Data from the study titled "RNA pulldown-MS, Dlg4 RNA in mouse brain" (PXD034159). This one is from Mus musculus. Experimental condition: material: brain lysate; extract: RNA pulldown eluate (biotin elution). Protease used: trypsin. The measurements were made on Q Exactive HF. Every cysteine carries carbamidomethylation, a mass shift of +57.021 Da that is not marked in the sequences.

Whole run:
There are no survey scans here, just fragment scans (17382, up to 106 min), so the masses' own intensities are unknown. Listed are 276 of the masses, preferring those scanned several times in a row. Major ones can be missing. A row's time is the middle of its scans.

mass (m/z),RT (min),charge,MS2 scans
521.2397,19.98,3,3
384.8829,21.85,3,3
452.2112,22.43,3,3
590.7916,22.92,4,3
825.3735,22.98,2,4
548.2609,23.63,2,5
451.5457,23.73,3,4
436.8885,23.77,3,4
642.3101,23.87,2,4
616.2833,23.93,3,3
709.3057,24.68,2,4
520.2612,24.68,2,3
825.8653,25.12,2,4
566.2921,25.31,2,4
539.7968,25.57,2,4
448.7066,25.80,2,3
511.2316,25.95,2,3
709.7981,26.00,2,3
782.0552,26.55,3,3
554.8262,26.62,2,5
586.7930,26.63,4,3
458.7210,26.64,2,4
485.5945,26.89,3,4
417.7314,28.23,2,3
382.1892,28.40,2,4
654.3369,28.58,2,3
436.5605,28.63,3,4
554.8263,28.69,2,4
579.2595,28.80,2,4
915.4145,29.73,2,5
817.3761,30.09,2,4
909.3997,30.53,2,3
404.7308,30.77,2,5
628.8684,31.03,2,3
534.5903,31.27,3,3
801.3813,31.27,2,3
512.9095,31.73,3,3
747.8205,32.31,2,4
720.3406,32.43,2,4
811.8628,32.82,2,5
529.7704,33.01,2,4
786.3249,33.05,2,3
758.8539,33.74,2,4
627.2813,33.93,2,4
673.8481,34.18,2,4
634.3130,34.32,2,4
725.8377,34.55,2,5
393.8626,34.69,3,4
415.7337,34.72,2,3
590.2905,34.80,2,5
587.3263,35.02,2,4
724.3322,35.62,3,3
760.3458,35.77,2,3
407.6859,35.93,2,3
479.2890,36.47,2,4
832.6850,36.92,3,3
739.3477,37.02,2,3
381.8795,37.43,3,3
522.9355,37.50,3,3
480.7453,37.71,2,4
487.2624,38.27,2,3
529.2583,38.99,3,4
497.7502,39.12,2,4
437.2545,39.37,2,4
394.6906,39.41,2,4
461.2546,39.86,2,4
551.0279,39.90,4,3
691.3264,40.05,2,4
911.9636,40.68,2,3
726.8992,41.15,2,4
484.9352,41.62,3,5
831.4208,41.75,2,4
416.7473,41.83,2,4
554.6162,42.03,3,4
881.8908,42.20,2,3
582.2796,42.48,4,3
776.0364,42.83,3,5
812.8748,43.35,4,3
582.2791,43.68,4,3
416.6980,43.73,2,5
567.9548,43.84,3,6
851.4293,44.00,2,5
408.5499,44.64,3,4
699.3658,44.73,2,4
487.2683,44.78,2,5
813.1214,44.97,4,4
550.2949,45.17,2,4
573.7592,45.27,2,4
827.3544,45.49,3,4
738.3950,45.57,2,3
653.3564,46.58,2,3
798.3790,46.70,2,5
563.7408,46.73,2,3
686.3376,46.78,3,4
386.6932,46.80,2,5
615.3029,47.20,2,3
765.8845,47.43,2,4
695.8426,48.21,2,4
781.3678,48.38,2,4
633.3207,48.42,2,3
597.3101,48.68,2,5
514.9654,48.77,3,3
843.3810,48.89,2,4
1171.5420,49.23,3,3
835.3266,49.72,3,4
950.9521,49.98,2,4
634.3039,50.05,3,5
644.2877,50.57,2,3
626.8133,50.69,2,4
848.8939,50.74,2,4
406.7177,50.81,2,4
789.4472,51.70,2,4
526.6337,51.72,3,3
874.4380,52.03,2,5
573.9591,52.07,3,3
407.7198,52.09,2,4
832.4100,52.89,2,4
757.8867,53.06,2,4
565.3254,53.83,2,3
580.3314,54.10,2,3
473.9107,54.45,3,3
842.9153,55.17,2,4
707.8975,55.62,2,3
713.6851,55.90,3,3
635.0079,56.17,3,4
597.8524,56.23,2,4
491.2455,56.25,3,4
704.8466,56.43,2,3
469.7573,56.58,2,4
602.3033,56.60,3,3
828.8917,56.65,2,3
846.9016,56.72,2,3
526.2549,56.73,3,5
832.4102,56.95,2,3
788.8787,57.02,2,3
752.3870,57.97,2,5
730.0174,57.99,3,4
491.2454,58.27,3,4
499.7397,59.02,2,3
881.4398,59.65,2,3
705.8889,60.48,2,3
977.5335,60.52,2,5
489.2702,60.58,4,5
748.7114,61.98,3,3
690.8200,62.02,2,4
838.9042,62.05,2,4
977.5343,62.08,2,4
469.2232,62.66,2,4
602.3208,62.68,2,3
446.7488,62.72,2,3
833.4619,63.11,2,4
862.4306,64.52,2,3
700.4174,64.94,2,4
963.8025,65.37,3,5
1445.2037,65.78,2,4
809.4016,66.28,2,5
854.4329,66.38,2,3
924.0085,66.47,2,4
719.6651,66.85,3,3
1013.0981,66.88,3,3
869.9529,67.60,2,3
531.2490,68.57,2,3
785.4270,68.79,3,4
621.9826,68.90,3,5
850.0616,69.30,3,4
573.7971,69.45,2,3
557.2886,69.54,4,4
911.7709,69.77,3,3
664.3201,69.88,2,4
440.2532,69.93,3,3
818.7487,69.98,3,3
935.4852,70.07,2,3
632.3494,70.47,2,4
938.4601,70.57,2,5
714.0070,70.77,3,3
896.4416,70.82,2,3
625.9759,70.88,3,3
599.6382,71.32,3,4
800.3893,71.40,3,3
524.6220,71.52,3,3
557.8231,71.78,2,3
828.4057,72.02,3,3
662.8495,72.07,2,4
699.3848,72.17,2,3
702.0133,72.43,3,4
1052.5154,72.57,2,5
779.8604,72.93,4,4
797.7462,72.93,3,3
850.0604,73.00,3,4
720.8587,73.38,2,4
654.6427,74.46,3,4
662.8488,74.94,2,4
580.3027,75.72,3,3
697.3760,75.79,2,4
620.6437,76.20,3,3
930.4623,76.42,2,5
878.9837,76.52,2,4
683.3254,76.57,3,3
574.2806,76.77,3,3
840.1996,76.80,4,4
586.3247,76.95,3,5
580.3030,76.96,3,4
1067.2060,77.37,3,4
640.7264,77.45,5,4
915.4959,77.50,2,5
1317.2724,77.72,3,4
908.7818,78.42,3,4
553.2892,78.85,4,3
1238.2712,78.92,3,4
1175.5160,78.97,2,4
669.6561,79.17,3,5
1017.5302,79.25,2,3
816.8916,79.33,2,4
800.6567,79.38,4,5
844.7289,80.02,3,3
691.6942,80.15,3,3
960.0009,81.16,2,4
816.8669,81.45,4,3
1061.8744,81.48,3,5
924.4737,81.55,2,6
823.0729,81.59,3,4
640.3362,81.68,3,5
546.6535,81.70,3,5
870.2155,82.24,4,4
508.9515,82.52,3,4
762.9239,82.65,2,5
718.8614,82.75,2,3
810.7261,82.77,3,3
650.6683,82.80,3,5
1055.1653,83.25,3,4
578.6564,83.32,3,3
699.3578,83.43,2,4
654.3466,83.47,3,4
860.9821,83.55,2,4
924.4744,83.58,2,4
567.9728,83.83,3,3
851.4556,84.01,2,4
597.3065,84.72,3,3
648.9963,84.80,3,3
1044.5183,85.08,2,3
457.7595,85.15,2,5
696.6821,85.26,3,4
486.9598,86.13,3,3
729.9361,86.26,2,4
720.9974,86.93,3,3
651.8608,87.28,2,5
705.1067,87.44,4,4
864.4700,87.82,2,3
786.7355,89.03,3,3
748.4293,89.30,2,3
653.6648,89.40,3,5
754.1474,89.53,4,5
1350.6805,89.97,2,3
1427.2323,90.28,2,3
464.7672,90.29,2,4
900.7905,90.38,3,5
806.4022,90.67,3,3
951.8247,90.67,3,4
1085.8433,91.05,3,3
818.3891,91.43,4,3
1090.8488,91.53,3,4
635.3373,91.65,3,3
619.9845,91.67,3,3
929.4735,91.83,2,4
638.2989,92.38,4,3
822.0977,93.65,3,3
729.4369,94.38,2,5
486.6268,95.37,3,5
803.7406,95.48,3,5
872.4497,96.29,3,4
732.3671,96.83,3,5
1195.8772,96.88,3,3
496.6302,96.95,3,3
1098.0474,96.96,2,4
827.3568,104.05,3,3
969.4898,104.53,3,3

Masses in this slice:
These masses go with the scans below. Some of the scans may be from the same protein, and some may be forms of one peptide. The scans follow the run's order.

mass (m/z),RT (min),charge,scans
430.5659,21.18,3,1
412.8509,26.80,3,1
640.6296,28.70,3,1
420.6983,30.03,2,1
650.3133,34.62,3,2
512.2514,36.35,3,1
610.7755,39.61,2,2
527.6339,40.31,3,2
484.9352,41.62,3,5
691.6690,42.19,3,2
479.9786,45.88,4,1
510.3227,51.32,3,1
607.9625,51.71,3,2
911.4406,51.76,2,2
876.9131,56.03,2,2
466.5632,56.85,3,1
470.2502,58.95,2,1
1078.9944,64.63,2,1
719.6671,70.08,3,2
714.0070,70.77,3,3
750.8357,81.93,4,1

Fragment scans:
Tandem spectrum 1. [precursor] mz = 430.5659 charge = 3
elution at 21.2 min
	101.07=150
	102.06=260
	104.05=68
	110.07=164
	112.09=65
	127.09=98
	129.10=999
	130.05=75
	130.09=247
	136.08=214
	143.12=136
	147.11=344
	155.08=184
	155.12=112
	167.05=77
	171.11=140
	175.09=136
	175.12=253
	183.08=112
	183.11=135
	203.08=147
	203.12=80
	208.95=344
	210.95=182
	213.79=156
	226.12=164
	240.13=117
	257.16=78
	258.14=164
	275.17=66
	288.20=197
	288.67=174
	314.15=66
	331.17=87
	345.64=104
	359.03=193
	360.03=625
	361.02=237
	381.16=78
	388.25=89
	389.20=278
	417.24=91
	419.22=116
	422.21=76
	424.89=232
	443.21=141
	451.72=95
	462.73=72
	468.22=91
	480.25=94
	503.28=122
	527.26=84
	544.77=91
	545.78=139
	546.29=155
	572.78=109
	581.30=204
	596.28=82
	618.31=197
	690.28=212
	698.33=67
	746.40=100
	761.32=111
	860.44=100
Peptide: KAMVNKDDIQK - confident
From: Myosin-10 (Myh10, Q61879)
Fragment matches:
imm Q 101.07
imm M 104.05
y1-H2O 129.10
y1-NH3 130.09
y1 147.11
b2-NH3 183.11
y2-H2O 257.16
y2-NH3 258.14
y2 275.17
b3-NH3 314.15
b3 331.17
y3 388.25
y7-NH3 2+ 422.21
p-NH3 3+ 424.89
b8-NH3 2+ 443.21
b8 2+ 451.72
y4 503.28
b5-NH3 527.26
y9 2+ 545.78
y9 2+ isotope 546.29
y10-NH3 2+ 572.78
y10 2+ 581.30
y5 618.31
y6 746.40
y7 860.44

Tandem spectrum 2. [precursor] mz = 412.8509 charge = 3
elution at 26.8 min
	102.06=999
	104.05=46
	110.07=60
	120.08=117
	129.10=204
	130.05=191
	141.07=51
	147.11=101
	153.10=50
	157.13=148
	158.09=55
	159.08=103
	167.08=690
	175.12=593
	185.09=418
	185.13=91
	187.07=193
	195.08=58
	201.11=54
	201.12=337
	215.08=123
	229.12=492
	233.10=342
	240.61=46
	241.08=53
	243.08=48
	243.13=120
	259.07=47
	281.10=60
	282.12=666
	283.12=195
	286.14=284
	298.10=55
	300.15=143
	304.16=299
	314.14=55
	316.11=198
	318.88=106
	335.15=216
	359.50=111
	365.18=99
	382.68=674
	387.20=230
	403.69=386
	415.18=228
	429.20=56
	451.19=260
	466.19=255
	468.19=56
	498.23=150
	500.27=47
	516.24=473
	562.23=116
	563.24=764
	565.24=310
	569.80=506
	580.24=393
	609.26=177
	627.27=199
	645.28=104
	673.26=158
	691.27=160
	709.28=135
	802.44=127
Peptide: VEGELEEM[Oxidation]ER - confident
From: Myosin-10 (Myh10, Q61879)
Fragment matches:
imm E 102.06
imm M 104.05
y1-NH3 158.09
y1 175.12
a2 201.12
b2 229.12
b3 286.14
internal-EGE-H2O 298.10
internal-GEL 300.15
y2 304.16
internal-EGE 316.11
y3-CH4SO 387.20
b4 415.18
internal-EGEL 429.20
y3 451.19
y4-CH4SO 516.24
y4-H2O 562.23
y4 580.24
y5-CH4SO 645.28
y5-H2O 691.27
y5 709.28

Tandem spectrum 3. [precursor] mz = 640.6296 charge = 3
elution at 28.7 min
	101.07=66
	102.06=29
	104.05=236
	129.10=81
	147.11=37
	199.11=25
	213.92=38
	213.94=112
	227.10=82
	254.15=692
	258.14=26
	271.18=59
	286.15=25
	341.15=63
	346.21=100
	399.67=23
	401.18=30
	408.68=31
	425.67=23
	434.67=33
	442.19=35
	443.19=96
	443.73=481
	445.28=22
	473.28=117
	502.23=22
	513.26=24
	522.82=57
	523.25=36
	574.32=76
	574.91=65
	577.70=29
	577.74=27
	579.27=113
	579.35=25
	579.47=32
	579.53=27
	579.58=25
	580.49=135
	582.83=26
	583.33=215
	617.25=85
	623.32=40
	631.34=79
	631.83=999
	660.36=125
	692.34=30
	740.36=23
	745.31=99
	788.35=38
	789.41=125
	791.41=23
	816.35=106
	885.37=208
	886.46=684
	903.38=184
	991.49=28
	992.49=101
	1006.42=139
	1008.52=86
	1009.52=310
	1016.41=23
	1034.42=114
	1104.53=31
Peptide: ERN[Deamidated]TDQASMPENTVAQK - confident
From: Myosin-10 (Myh10, Q61879)
Fragment matches:
imm Q 101.07
a1 102.06
imm M 104.05
y1-H2O 129.10
y1 147.11
internal-PE-CO 199.11
internal-PE 227.10
y2-NH3 258.14
b2 286.15
internal-PEN 341.15
y3 346.21
b7-H2O 2+ 399.67
b3 401.18
b7 2+ 408.68
internal-PENT 442.19
b8-H2O 2+ 443.19
y8 2+ 443.73
y4 445.28
b4 502.23
b5 617.25
y6 660.36
b6 745.31
a7 788.35
y7 789.41
b7 816.35
b8-H2O 885.37
y8 886.46
b8 903.38
a9 1006.42
b9-H2O 1016.41
b9 1034.42
y10 1104.53

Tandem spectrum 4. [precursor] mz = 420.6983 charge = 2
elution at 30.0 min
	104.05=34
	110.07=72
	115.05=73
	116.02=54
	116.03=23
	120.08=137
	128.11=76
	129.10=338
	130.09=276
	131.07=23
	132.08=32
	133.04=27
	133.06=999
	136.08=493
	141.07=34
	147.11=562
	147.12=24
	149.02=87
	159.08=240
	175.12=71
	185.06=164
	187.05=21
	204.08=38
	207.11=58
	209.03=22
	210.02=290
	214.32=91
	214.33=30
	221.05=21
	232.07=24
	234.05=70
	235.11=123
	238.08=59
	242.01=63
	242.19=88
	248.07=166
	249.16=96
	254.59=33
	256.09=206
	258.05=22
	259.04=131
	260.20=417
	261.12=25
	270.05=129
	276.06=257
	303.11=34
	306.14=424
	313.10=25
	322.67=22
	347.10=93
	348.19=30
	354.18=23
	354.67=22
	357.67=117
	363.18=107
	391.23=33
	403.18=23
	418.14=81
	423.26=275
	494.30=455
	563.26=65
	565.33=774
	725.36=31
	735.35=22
Peptide: N[Deamidated]CAAYLK - confident
From: Myosin-10 (Myh10, Q61879) (or a close relative)
Fragment matches:
y1-H2O 129.10
y1-NH3 130.09
imm C(cam) 133.04
imm Y 136.08
y1 147.11
internal-CA-CO 204.08
internal-AY-CO 207.11
internal-CA 232.07
internal-AY 235.11
y2-H2O 242.19
a2 248.07
b2-H2O 258.05
b2-NH3 259.04
y2 260.20
b2 276.06
internal-CAA 303.11
internal-AAY 306.14
b3 347.10
internal-AYL 348.19
y6-NH3 2+ 354.67
y6 2+ 363.18
b4 418.14
y3 423.26
y4 494.30
y5 565.33
y6 725.36

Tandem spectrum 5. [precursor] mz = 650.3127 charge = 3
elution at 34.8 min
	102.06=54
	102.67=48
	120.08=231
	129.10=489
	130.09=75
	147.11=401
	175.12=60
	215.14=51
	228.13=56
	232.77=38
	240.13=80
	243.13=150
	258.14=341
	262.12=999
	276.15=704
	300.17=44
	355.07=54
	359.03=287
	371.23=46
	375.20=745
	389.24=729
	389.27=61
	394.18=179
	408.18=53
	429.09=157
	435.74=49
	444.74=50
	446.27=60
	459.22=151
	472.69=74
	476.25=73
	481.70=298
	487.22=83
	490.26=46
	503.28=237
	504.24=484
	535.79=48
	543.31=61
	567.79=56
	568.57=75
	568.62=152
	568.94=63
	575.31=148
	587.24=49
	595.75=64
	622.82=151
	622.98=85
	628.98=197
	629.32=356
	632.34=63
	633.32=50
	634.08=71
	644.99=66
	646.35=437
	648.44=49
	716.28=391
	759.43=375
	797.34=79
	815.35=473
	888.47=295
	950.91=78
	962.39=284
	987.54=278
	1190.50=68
Peptide: EERGDEVM[Oxidation]VELAENGKK - confident
From: Myosin-10 (Myh10, Q61879)
Fragment matches:
a1 102.06
y1-H2O 129.10
y1-NH3 130.09
y1 147.11
internal-NGK 300.17
b7 2+ 408.18
y8-H2O 2+ 435.74
y8 2+ 444.74
y4 446.27
b8-H2O 2+ 472.69
b8 2+ 481.70
y10-CH4SO 2+ 535.79
y10 2+ 567.79
y5 575.31
b5 587.24
b10 2+ 595.75
p-CH4SO 3+ 628.98
y6-NH3 629.32
y6 646.35
b6 716.28
y7 759.43
b7-H2O 797.34
b7 815.35
y8 888.47
b8 962.39
y9 987.54
b10 1190.50

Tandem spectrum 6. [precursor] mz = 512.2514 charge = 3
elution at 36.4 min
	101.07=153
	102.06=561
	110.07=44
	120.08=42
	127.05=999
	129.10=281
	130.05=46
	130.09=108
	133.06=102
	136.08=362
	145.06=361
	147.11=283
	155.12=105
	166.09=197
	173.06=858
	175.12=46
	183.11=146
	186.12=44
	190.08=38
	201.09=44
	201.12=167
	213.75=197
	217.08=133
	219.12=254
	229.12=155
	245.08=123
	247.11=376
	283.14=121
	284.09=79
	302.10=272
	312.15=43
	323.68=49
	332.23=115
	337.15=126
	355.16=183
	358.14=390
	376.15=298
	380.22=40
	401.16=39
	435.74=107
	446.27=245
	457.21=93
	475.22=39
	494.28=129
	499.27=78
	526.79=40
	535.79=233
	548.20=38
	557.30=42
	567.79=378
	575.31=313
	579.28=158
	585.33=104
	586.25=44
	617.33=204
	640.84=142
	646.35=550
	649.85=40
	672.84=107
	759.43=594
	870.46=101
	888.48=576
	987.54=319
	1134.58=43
Compared with scan 5, the neutral mass is about 414.18 Da lighter. Recurring here: that scan's y1, y4, y5, y6, y7, y8, y9 and y10 2+. Shifted by that mass: scan 5's b5 to 173.06 (b2 here), b6 to 302.10 (b3 here), b7 to 401.16 (b4 here), b8 to 548.20 (b5 here).
Peptide: GDEVM[Oxidation]VELAENGKK - confident
From: Myosin-10 (Myh10, Q61879)
Fragment matches:
imm E 102.06
y1-H2O 129.10
y1-NH3 130.09
a2 145.06
y1 147.11
b2 173.06
internal-GK 186.12
internal-AE 201.09
internal-EV-CO 201.12
internal-DE-CO 217.08
internal-VM[Oxidation]-CO 219.12
internal-EV 229.12
internal-DE 245.08
internal-VM[Oxidation] 247.11
b3-H2O 284.09
b3 302.10
y6 2+ 323.68
y3 332.23
internal-EVM[Oxidation]-H2O 358.14
internal-EVM[Oxidation] 376.15
y7 2+ 380.22
b4 401.16
y8-H2O 2+ 435.74
y4 446.27
internal-EVM[Oxidation]V 475.22
y9 2+ 494.28
y10-CH4SO 2+ 535.79
b5 548.20
y5-H2O 557.30
y10 2+ 567.79
y5 575.31
y11-CH4SO 2+ 585.33
y11 2+ 617.33
y6 646.35
y12-H2O 2+ 672.84
y7 759.43
y8-H2O 870.46
y8 888.48
y9 987.54
y10 1134.58

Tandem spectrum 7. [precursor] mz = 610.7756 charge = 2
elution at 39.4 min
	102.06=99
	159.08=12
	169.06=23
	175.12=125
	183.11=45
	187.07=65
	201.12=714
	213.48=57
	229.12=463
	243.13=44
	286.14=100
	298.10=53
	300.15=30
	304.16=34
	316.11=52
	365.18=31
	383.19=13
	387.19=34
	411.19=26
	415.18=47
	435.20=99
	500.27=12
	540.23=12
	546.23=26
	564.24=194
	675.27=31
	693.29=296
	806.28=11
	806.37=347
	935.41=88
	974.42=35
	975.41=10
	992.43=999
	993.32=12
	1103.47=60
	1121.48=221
Compared with scan 2, this peptide measures about 15.99 Da lighter. Shared peaks include scan 2's b2, b3, b4, y1 and y2. Shifted by that mass: scan 2's y3 to 435.20, y4 to 564.24, y5 to 693.29.
Peptide: VEGELEEMER - confident
From: Myosin-10 (Myh10, Q61879)
Fragment matches:
imm E 102.06
internal-EG-CO 159.08
internal-EG-H2O 169.06
y1 175.12
internal-EG 187.07
a2 201.12
b2 229.12
internal-EL 243.13
b3 286.14
internal-EGE-H2O 298.10
internal-GEL 300.15
y2 304.16
internal-EGE 316.11
a4 387.19
b4 415.18
y3 435.20
y4-H2O 546.23
y4 564.24
y5-H2O 675.27
y5 693.29
y6 806.37
y7 935.41
y8-H2O 974.42
y8-NH3 975.41
y8 992.43
y9-H2O 1103.47
y9 1121.48

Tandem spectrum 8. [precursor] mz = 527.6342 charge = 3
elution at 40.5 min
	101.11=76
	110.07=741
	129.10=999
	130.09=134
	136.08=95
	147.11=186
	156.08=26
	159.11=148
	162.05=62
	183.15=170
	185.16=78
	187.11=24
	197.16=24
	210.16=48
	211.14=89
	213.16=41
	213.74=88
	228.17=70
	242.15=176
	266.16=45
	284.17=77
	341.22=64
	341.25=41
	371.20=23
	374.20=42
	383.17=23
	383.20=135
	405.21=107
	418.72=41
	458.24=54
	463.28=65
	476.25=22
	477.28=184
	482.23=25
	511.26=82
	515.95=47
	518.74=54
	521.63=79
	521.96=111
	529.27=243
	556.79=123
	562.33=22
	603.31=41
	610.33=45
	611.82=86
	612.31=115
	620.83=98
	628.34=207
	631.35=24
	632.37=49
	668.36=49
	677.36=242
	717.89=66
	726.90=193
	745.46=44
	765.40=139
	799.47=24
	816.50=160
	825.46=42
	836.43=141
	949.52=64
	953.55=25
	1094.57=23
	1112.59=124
Peptide: KVIQYLAHVASSHK - confident
From: Myosin-10 (Myh10, Q61879) (or a close relative)
Fragment matches:
a1 101.11
imm H 110.07
y1-H2O 129.10
y1-NH3 130.09
imm Y 136.08
y1 147.11
internal-VI-CO 185.16
b2-H2O 210.16
b2-NH3 211.14
internal-VI 213.16
b2 228.17
internal-IQ 242.15
y2-H2O 266.16
y2 284.17
internal-VIQ 341.22
b3 341.25
y3 371.20
y7-H2O 2+ 374.20
internal-ASSH 383.17
y7 2+ 383.20
internal-IQY 405.21
y8 2+ 418.72
y4 458.24
internal-QYLA 476.25
b8 2+ 477.28
y5-H2O 511.26
p-H2O 3+ 521.63
p-NH3 3+ 521.96
y5 529.27
y10 2+ 556.79
b10 2+ 562.33
y6-H2O 610.33
y11-H2O 2+ 611.82
y11-NH3 2+ 612.31
y11 2+ 620.83
y6 628.34
b5 632.37
y12-H2O 2+ 668.36
y12 2+ 677.36
b13 2+ 717.89
y13 2+ 726.90
b6 745.46
y7 765.40
b7-NH3 799.47
b7 816.50
y8 836.43
y9 949.52
b8 953.55
y10-H2O 1094.57
y10 1112.59

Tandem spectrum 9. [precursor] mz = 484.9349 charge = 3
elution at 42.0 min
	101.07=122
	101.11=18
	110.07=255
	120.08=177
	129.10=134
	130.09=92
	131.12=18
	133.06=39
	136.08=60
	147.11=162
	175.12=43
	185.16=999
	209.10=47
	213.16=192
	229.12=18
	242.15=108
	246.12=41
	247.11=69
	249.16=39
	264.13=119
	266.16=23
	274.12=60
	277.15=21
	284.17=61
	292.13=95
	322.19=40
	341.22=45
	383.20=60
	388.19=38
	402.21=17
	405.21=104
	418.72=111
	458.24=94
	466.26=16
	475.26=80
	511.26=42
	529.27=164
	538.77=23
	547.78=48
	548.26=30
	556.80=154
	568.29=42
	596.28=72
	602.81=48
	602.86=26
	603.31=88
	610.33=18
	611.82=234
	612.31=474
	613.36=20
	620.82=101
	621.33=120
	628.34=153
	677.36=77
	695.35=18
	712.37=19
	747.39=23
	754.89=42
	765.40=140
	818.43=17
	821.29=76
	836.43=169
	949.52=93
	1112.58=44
Relative to scan 8, the neutral mass is about 128.10 Da lighter. Recurring here: that scan's y7 2+, y8, y8 2+, y9, y10, y10 2+, y11 2+ and y12 2+. Moved by the same mass: that scan's b3 to 213.16 (b2 here).
Peptide: VIQYLAHVASSHK - confident
From: Myosin-10 (Myh10, Q61879) (or a close relative)
Fragment matches:
imm Q 101.07
imm K 101.11
imm H 110.07
y1-H2O 129.10
y1-NH3 130.09
imm Y 136.08
y1 147.11
a2 185.16
internal-AH 209.10
b2 213.16
internal-IQ 242.15
internal-YL-CO 249.16
internal-QY-CO 264.13
y2-H2O 266.16
internal-YL 277.15
y2 284.17
internal-QY 292.13
internal-LAH 322.19
b3 341.22
y7 2+ 383.20
internal-IQY 405.21
y8 2+ 418.72
y4 458.24
y9-H2O 2+ 466.26
y9 2+ 475.26
y5-H2O 511.26
y5 529.27
y10 2+ 556.80
y6-H2O 610.33
y11-H2O 2+ 611.82
y11-NH3 2+ 612.31
y11 2+ 620.82
y11 2+ isotope 621.33
y6 628.34
y12 2+ 677.36
y7-H2O 747.39
y7 765.40
y8-H2O 818.43
y8 836.43
y9 949.52
y10 1112.58

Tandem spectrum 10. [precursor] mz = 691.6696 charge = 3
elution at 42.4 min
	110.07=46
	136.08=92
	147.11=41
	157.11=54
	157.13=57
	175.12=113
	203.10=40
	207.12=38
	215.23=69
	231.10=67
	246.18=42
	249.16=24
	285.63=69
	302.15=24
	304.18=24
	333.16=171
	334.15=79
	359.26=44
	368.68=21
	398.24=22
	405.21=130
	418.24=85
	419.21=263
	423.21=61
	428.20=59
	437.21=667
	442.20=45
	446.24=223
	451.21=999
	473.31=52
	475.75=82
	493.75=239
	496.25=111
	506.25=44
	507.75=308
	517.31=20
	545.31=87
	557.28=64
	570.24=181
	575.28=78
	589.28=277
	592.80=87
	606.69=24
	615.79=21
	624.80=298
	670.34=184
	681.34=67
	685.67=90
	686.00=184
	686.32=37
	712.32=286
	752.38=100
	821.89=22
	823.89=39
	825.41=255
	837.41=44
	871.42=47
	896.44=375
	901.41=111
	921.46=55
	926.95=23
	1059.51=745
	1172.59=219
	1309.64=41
Peptide: RHEM[Oxidation]PPHIYAISESAYR - confident
From: Myosin-10 (Myh10, Q61879)
Fragment matches:
imm H 110.07
imm Y 136.08
y1-H2O 157.11
y1 175.12
b3-H2O 2+ 203.10
b4 2+ 285.63
b5 2+ 334.15
b3 423.21
b7-H2O 2+ 442.20
b7 2+ 451.21
y4 496.25
b4-CH4SO 506.25
b8 2+ 507.75
b4 570.24
b9 2+ 589.28
b10-H2O 2+ 615.79
b10 2+ 624.80
p-CH4SO 3+ 670.34
b11 2+ 681.34
p-H2O 3+ 685.67
p-NH3 3+ 686.00
y6 712.32
y13 2+ 752.38
b14-H2O 2+ 823.89
y7 825.41
b7-CH4SO 837.41
y8 896.44
b7 901.41
y9 1059.51
y10 1172.59
y11 1309.64

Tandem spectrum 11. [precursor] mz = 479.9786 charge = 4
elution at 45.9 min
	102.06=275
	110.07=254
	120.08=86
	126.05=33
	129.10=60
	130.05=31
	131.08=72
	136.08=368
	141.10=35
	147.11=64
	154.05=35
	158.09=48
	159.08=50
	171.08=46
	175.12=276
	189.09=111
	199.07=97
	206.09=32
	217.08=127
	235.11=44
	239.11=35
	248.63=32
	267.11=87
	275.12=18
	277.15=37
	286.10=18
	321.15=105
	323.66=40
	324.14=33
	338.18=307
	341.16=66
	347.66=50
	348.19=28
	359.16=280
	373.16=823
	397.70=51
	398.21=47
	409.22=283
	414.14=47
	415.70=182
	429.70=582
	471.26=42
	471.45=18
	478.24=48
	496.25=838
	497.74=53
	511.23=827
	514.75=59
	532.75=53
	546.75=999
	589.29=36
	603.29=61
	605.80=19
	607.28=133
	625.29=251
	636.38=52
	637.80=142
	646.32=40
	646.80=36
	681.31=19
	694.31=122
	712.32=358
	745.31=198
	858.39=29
Against scan 10, the neutral mass is about 156.10 Da lighter. Recurring here: that scan's y1, y4 and y6. Moved by the same mass, divided by the ion's charge: scan 10's b3 to 267.11 (b2 here), b4 to 414.14 (b3 here), b7 to 745.31 (b6 here), b7 2+ to 373.16 (b6 2+ here), b8 2+ to 429.70 (b7 2+ here).
Peptide: HEM[Oxidation]PPHIYAISESAYR - confident
From: Myosin-10 (Myh10, Q61879)
Fragment matches:
imm E 102.06
imm H 110.07
internal-SA-CO 131.08
imm Y 136.08
y1-NH3 158.09
internal-SA 159.08
y1 175.12
internal-SE-CO 189.09
internal-SE-H2O 199.07
internal-SE 217.08
internal-YA 235.11
a2 239.11
y4 2+ 248.63
b2 267.11
internal-IY 277.15
y2-NH3 321.15
y2 338.18
b8 3+ 341.16
y6-H2O 2+ 347.66
internal-IYA 348.19
b6 2+ 373.16
y3 409.22
b3 414.14
b7 2+ 429.70
y4-H2O 478.24
y4 496.25
b8 2+ 511.23
b9 2+ 546.75
b10 2+ 603.29
y5-H2O 607.28
y5 625.29
b11-H2O 2+ 637.80
b11 2+ 646.80
b6-CH4SO 681.31
y6-H2O 694.31
y6 712.32
b6 745.31
b7 858.39

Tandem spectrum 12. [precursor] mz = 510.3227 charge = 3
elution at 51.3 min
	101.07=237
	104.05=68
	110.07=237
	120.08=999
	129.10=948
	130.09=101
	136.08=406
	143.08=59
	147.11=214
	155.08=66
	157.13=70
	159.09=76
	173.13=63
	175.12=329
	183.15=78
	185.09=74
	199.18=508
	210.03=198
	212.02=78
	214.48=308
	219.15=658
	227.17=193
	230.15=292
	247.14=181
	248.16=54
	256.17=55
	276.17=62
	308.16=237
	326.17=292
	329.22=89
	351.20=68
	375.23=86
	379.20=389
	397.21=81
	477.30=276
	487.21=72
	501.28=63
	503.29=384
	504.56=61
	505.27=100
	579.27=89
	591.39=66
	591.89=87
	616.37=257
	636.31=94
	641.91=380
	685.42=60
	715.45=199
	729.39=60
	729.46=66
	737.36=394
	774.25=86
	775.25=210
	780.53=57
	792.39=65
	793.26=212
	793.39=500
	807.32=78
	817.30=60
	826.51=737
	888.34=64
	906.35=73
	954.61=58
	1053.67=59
Peptide: VFTKVKPLLQVTR - confident
From: Myosin-10 (Myh10, Q61879)
Fragment matches:
imm Q 101.07
imm F 120.08
y1 175.12
a2 219.15
b2 247.14
y2 276.17
internal-TKV 329.22
y3 375.23
y12 3+ 477.30
y4 503.29
y10 2+ 591.39
y10 2+ isotope 591.89
y5 616.37
y11 2+ 641.91
y12 2+ 715.45
y6 729.46
y7 826.51
y8 954.61
y9 1053.67

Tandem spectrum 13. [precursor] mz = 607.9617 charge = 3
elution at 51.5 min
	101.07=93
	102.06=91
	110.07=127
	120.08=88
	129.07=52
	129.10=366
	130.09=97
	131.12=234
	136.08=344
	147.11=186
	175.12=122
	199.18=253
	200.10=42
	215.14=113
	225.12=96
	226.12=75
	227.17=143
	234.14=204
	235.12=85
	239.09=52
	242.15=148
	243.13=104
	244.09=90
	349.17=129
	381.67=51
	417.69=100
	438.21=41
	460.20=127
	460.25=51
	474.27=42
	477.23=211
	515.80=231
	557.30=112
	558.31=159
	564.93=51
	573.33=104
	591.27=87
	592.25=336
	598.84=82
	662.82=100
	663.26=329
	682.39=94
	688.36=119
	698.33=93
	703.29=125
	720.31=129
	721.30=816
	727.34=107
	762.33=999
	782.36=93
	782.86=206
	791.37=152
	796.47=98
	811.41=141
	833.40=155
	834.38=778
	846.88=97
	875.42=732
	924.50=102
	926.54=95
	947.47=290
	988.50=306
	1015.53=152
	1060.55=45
Peptide: KM[Oxidation]EEEVLLLEDQN[Deamidated]SK - confident
From: Myosin-10 (Myh10, Q61879)
Fragment matches:
imm Q 101.07
imm E 102.06
y1-H2O 129.10
y1-NH3 130.09
y1 147.11
internal-LL-CO 199.18
internal-LE-CO 215.14
internal-LE-H2O 225.12
internal-LL 227.17
y2 234.14
internal-LE 243.13
internal-DQ 244.09
y3 349.17
b6 2+ 381.67
y7 2+ 417.69
b7 2+ 438.21
y4-NH3 460.20
y4 477.23
y5 592.25
b5 663.26
b6-CH4SO 698.33
y6-H2O 703.29
y6 721.30
b6 762.33
b7-CH4SO 811.41
y7 834.38
b7 875.42
b8-CH4SO 924.50
y8 947.47
b8 988.50
y9 1060.55

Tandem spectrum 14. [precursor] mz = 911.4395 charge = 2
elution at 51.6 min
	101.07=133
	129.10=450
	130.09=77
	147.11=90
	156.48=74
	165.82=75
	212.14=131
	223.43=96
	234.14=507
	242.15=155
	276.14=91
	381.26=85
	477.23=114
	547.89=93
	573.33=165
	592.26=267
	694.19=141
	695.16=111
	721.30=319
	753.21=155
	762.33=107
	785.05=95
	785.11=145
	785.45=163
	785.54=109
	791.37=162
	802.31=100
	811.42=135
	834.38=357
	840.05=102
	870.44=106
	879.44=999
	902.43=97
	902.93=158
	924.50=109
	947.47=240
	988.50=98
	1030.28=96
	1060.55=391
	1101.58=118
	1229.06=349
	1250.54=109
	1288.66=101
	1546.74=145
Same neutral mass as scan 13, in a different charge state and at about the same time. Recurring here: scan 13's y1, y2, y4, y5, y6, y7, y8 and y9.
Peptide: KM[Oxidation]EEEVLLLEDQN[Deamidated]SK - fairly confident; else KM[Oxidation]EEEVLLLEDQ[Deamidated]NSK - doubtful
From: Myosin-10 (Myh10, Q61879)
Fragment matches, assuming the first:
imm Q 101.07
y1-H2O 129.10
y1-NH3 130.09
y1 147.11
b2-CH4SO 212.14
y2 234.14
b2 276.14
y4 477.23
y5 592.26
y6 721.30
b6 762.33
b7-CH4SO 811.42
y7 834.38
p-CH4SO 2+ 879.44
p-H2O 2+ 902.43
p-NH3 2+ 902.93
b8-CH4SO 924.50
y8 947.47
b8 988.50
y9 1060.55
b9 1101.58
y11 1288.66
y13 1546.74

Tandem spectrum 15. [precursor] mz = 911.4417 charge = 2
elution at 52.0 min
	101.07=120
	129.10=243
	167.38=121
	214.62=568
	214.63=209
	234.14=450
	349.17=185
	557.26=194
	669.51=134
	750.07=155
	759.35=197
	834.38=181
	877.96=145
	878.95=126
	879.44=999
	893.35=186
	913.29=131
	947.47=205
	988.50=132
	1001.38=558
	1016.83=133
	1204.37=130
Same precursor as scan 14 and at about the same time. The peaks in common include that scan's b8, y2, y7 and y8.
Peptide: KM[Oxidation]EEEVLLLEDQN[Deamidated]SK - fairly confident
From: Myosin-10 (Myh10, Q61879)
Fragment matches:
imm Q 101.07
y1-H2O 129.10
y2 234.14
y3 349.17
y7 834.38
p-CH4SO 2+ 879.44
y8 947.47
b8 988.50

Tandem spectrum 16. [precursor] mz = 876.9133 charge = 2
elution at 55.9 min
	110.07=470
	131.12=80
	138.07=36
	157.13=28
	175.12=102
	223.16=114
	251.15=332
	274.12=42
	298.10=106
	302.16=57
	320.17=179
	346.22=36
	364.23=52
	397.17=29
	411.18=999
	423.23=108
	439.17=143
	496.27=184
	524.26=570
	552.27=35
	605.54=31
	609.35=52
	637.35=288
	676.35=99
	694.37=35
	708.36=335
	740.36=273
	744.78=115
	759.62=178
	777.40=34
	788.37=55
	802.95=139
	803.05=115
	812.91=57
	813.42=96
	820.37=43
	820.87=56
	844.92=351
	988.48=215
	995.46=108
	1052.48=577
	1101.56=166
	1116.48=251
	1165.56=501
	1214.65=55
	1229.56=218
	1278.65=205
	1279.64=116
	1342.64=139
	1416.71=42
Peptide: LCHLLGM[Oxidation]NVM[Oxidation]EFTR - confident
From: Myosin-10 (Myh10, Q61879)
Fragment matches:
imm H 110.07
y1 175.12
internal-HL-CO 223.16
internal-HL 251.15
b2 274.12
internal-CH 298.10
internal-HLL 364.23
b3 411.18
y3 423.23
a4 496.27
b4 524.26
y4 552.27
a5 609.35
b5 637.35
b6-H2O 676.35
b6 694.37
y12-CH4SO 2+ 708.36
y12 2+ 740.36
b7-CH4SO 777.40
y13-CH4SO 2+ 788.37
y13 2+ 820.37
y13 2+ isotope 820.87
p-CH4SO 2+ 844.92
y8-CH4SO 995.46
y9-CH4SO 1052.48
y9 1116.48
y10-CH4SO 1165.56
y10 1229.56
y11-CH4SO 1278.65
y11 1342.64

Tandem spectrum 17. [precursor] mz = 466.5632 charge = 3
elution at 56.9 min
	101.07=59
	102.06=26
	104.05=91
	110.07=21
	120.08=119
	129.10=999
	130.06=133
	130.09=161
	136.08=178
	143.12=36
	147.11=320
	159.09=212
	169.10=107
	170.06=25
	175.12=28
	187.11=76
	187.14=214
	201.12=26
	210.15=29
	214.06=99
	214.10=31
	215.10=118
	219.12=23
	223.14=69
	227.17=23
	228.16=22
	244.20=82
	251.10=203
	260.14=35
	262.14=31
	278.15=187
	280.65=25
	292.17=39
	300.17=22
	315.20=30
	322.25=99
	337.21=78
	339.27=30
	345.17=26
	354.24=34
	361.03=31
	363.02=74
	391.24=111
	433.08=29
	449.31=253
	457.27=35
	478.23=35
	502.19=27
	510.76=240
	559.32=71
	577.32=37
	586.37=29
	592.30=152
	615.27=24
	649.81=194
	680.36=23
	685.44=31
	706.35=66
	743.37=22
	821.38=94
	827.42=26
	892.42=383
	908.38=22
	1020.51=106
Peptide: VDYKADEWLMK - confident
From: Myosin-10 (Myh10, Q61879) (or a close relative)
Fragment matches:
imm E 102.06
imm M 104.05
y1-H2O 129.10
y1-NH3 130.09
imm Y 136.08
y1 147.11
imm W 159.09
a2 187.11
b2 215.10
y2-H2O 260.14
y2 278.15
y4-NH3 2+ 280.65
internal-YK 292.17
internal-WL 300.17
y5-NH3 2+ 345.17
y3 391.24
internal-DYKA 478.23
internal-ADEW 502.19
y8 2+ 510.76
y4 577.32
y9 2+ 592.30
y10 2+ 649.81
y5 706.35
y7 892.42
y8 1020.51

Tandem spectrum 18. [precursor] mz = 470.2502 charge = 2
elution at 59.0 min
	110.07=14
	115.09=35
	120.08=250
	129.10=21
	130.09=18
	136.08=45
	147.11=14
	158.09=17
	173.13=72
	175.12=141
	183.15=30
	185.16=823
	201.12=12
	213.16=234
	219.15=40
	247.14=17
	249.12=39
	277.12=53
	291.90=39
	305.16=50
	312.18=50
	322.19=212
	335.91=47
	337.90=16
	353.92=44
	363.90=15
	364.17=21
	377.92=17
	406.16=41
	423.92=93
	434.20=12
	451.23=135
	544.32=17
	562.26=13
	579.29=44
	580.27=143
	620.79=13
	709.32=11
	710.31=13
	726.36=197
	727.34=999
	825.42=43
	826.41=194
Peptide: IVFQ[Deamidated]EFR - confident
From: Myosin-10 (Myh10, Q61879) (or a close relative)
Fragment matches:
imm F 120.08
y1-NH3 158.09
y1 175.12
a2 185.16
b2 213.16
internal-VF-CO 219.15
internal-VF 247.14
internal-FQ[Deamidated]-CO 249.12
internal-FQ[Deamidated] 277.12
y2-NH3 305.16
y2 322.19
y5 2+ 364.17
internal-FQ[Deamidated]E 406.16
y3-NH3 434.20
y3 451.23
y4-H2O 562.26
y4 580.27
y5-H2O 709.32
y5-NH3 710.31
y5 727.34
y6 826.41

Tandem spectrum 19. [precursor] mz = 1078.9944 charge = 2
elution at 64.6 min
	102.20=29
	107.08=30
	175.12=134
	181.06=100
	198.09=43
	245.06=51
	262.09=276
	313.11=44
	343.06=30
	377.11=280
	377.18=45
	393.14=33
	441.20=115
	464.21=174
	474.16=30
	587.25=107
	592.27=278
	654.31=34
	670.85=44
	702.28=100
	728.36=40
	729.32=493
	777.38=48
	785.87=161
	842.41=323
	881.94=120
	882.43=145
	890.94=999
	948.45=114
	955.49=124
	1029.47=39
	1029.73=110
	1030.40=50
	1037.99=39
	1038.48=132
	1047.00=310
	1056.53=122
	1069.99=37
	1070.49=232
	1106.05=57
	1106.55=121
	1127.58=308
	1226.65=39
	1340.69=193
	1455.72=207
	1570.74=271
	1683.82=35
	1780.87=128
Peptide: NM[Oxidation]DPLN[Deamidated]DNVATLLHQSSDR - confident
From: Myosin-10 (Myh10, Q61879)
Fragment matches:
y1 175.12
b2-CH4SO 198.09
b2-NH3 245.06
b2 262.09
b3-CH4SO 313.11
b3 377.11
y3 377.18
internal-DPLN[Deamidated] 441.20
y4 464.21
b4 474.16
b5 587.25
y5 592.27
internal-PLN[Deamidated]DNV 654.31
y12 2+ 670.85
b6 702.28
y13 2+ 728.36
y6 729.32
y14 2+ 785.87
y7 842.41
y16-H2O 2+ 881.94
y16-NH3 2+ 882.43
y16 2+ 890.94
y17 2+ 948.45
y8 955.49
b9 1030.40
p-CH4SO 2+ 1047.00
y9 1056.53
p-H2O 2+ 1069.99
p-NH3 2+ 1070.49
y10 1127.58
y11 1226.65
y12 1340.69
y13 1455.72
y14 1570.74
y15 1683.82
y16 1780.87

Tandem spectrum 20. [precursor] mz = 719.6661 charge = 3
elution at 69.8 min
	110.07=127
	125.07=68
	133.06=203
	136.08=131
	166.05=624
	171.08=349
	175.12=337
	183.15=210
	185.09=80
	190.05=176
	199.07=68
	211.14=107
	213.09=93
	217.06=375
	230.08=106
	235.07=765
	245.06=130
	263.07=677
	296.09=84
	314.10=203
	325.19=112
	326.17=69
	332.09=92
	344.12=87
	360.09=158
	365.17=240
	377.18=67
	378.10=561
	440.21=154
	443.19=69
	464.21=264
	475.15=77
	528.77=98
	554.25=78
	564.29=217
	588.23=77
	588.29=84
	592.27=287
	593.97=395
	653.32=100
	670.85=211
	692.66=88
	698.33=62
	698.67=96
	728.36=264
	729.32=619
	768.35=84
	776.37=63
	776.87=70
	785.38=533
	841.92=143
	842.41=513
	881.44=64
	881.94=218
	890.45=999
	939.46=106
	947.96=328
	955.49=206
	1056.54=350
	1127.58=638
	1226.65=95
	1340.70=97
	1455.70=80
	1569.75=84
The same neutral mass as scan 19, at another charge, but 5 min later. A modification may sit on another residue here, which would move the fragments between the two sites. Shared peaks include that scan's y8, y9, y10, y11, y12, y12 2+, y13 and y13 2+.
Peptide: N[Deamidated]M[Oxidation]DPLNDNVATLLHQSSDR - confident
From: Myosin-10 (Myh10, Q61879)
Fragment matches:
imm H 110.07
y1 175.12
internal-PL-CO 183.15
internal-DP-CO 185.09
b2-CH4SO 199.07
internal-PL 211.14
internal-DP 213.09
internal-ND 230.08
a2 235.07
b2-H2O 245.06
b2 263.07
b3-CH4SO 314.10
internal-PLN 325.19
internal-DPL 326.17
internal-NDN 344.12
b3-H2O 360.09
y6 2+ 365.17
y3 377.18
b3 378.10
internal-DPLN 440.21
internal-NDNV 443.19
y4 464.21
b4 475.15
y9 2+ 528.77
internal-PLNDN 554.25
y10 2+ 564.29
b5 588.23
y5 592.27
y16 3+ 593.97
internal-PLNDNV 653.32
y12 2+ 670.85
p-CH4SO 3+ 698.33
p-CH4SO 3+ isotope 698.67
y13 2+ 728.36
y6 729.32
y14-H2O 2+ 776.37
y14-NH3 2+ 776.87
y14 2+ 785.38
y15 2+ 841.92
y7 842.41
y16-H2O 2+ 881.44
y16-NH3 2+ 881.94
y16 2+ 890.45
y17-NH3 2+ 939.46
y17 2+ 947.96
y8 955.49
y9 1056.54
y10 1127.58
y11 1226.65
y12 1340.70
y13 1455.70
y14 1569.75

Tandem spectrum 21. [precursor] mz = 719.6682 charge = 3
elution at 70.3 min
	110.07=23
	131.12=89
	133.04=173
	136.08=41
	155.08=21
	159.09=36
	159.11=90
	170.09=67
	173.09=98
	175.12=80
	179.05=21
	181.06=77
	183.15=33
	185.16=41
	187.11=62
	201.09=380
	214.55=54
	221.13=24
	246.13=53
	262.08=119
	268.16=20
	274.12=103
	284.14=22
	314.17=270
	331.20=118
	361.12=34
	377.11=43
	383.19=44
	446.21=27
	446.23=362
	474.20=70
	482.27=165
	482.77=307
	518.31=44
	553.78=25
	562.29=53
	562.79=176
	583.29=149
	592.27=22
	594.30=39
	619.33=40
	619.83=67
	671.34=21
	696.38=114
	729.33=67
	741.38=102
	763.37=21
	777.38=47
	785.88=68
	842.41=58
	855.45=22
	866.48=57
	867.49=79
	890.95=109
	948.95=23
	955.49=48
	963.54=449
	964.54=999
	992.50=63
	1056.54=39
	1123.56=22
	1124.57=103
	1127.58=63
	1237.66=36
The same precursor as scan 20 and at about the same time. A modification may sit on another residue here, which would move the fragments between the two sites. Shared peaks include that scan's y1, y5, y6, y7, y8, y9 and y10.
Peptide: NM[Oxidation]DPLNDN[Deamidated]VATLLHQSSDR - leaning; else NM[Oxidation]DPLN[Deamidated]DNVATLLHQSSDR - doubtful
From: Myosin-10 (Myh10, Q61879)
Fragment matches, assuming the first:
imm H 110.07
y1 175.12
b2 262.08
b3 377.11
y4-H2O 446.21
y5 592.27
y16 3+ 594.30
y12 2+ 671.34
y6 729.33
y14 2+ 785.88
y7 842.41
y16 2+ 890.95
y8 955.49
y9 1056.54
y10 1127.58

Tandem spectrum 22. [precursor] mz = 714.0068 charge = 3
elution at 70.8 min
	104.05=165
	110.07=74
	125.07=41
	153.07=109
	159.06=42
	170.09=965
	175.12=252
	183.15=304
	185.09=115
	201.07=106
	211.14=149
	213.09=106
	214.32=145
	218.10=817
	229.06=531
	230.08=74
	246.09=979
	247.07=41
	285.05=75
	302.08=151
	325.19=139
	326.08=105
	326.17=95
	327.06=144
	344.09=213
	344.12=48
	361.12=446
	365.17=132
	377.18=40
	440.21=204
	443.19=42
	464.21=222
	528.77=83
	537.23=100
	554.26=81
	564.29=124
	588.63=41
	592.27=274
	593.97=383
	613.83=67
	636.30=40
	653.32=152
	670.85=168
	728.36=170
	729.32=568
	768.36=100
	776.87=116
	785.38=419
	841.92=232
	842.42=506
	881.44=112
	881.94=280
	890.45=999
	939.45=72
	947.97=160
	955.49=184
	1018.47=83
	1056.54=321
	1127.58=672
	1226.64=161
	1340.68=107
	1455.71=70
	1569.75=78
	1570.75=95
Relative to scan 19, the neutral mass is about 16.98 Da lighter. The peaks in common include that scan's y8, y9, y10, y11, y12, y12 2+, y13 and y13 2+.
Peptide: NMDPLNDNVATLLHQSSDR - confident
From: Myosin-10 (Myh10, Q61879)
Fragment matches:
imm M 104.05
imm H 110.07
y1 175.12
internal-PL-CO 183.15
internal-DP-CO 185.09
internal-PL 211.14
internal-DP 213.09
a2 218.10
b2-NH3 229.06
internal-ND 230.08
b2 246.09
internal-MD 247.07
internal-PLN 325.19
internal-DPL 326.17
b3-NH3 344.09
b3 361.12
y6 2+ 365.17
y3 377.18
internal-DPLN 440.21
internal-NDNV 443.19
y4 464.21
y9 2+ 528.77
internal-PLNDN 554.26
y10 2+ 564.29
y5 592.27
y16 3+ 593.97
y11 2+ 613.83
internal-PLNDNV 653.32
y12 2+ 670.85
y13 2+ 728.36
y6 729.32
y14-NH3 2+ 776.87
y14 2+ 785.38
y15 2+ 841.92
y7 842.42
y16-H2O 2+ 881.44
y16-NH3 2+ 881.94
y16 2+ 890.45
y17-NH3 2+ 939.45
y17 2+ 947.97
y8 955.49
y9 1056.54
y10 1127.58
y11 1226.64
y12 1340.68
y13 1455.71
y14 1569.75
y14 isotope 1570.75

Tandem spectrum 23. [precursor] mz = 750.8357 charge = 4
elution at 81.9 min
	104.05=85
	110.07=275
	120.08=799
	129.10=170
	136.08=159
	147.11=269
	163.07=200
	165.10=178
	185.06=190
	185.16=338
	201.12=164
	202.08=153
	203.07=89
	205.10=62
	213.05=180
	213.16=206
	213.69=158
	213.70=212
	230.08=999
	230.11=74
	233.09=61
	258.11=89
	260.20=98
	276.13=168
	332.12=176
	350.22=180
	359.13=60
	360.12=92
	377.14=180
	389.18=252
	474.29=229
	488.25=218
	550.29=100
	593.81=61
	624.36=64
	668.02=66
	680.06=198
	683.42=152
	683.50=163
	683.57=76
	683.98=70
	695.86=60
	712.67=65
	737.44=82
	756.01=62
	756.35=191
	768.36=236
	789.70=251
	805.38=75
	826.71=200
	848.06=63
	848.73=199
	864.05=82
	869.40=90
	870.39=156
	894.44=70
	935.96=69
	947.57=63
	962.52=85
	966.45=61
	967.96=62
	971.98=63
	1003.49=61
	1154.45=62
Peptide: DNFQETMEAM[Oxidation]HIM[Oxidation]GFSHEEILSMLK - fairly confident; else DNFQETM[Oxidation]EAMHIM[Oxidation]GFSHEEILSMLK - doubtful
From: Myosin-10 (Myh10, Q61879)
Fragment matches, assuming the first:
imm M 104.05
imm H 110.07
imm F 120.08
y1-H2O 129.10
y1 147.11
a2 202.08
b2-NH3 213.05
b2 230.08
y2 260.20
b3-H2O 359.13
b3-NH3 360.12
b3 377.14
y9 2+ 550.29
y10 2+ 593.81
y12 2+ 695.86
y19 3+ 756.01
y20 3+ 789.70
y15 2+ 894.44
y16-CH4SO 2+ 935.96
y8 962.52
y16 2+ 967.96
Probable second peptide in the scan: LVHLQTLVLNGNPLLHAQLR, 3+, precursor 750.45. Ions: b2 213.16, b3 350.22, y5 624.36, y6 737.44, y8 947.57

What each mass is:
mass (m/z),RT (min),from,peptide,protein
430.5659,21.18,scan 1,KAMVNKDDIQK,Myh10
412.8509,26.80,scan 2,VEGELEEM[Oxidation]ER,Myh10
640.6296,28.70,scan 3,ERN[Deamidated]TDQASMPENTVAQK,Myh10
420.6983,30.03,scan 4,N[Deamidated]CAAYLK,Myh10 (or a close relative)
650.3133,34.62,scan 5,EERGDEVM[Oxidation]VELAENGKK,Myh10
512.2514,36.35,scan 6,GDEVM[Oxidation]VELAENGKK,Myh10
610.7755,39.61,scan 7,VEGELEEMER,Myh10
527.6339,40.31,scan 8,KVIQYLAHVASSHK,Myh10 (or a close relative)
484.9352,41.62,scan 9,VIQYLAHVASSHK,Myh10 (or a close relative)
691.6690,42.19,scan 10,RHEM[Oxidation]PPHIYAISESAYR,Myh10
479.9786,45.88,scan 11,HEM[Oxidation]PPHIYAISESAYR,Myh10
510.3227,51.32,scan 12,VFTKVKPLLQVTR,Myh10
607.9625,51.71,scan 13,KM[Oxidation]EEEVLLLEDQN[Deamidated]SK,Myh10
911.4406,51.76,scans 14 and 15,KM[Oxidation]EEEVLLLEDQN[Deamidated]SK (site uncertain),Myh10
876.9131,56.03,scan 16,LCHLLGM[Oxidation]NVM[Oxidation]EFTR,Myh10
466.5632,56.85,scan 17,VDYKADEWLMK,Myh10 (or a close relative)
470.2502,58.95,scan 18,IVFQ[Deamidated]EFR,Myh10 (or a close relative)
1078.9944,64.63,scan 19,NM[Oxidation]DPLN[Deamidated]DNVATLLHQSSDR,Myh10
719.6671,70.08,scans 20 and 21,N[Deamidated]M[Oxidation]DPLNDNVATLLHQSSDR,Myh10
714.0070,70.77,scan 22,NMDPLNDNVATLLHQSSDR,Myh10
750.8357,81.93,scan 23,DNFQETMEAM[Oxidation]HIM[Oxidation]GFSHEEILSMLK (site uncertain),Myh10

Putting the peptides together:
- Scans 1, 2, 3, 4, 5, 6, 7, 8, 9, 10, 11, 12, 13, 14, 15, 16, 17, 18, 19, 20, 21, 22 and 23: 17 peptides of Myosin-10 (Myh10, Q61879). These scans cover residues 52-78, 147-163, 190-203, 324-348, 364-394, 584-613, 719-725, 822-828, 837-849, 871-880 and 982-996 of its 1976 residues. 5 of the peptides could also come from a close relative.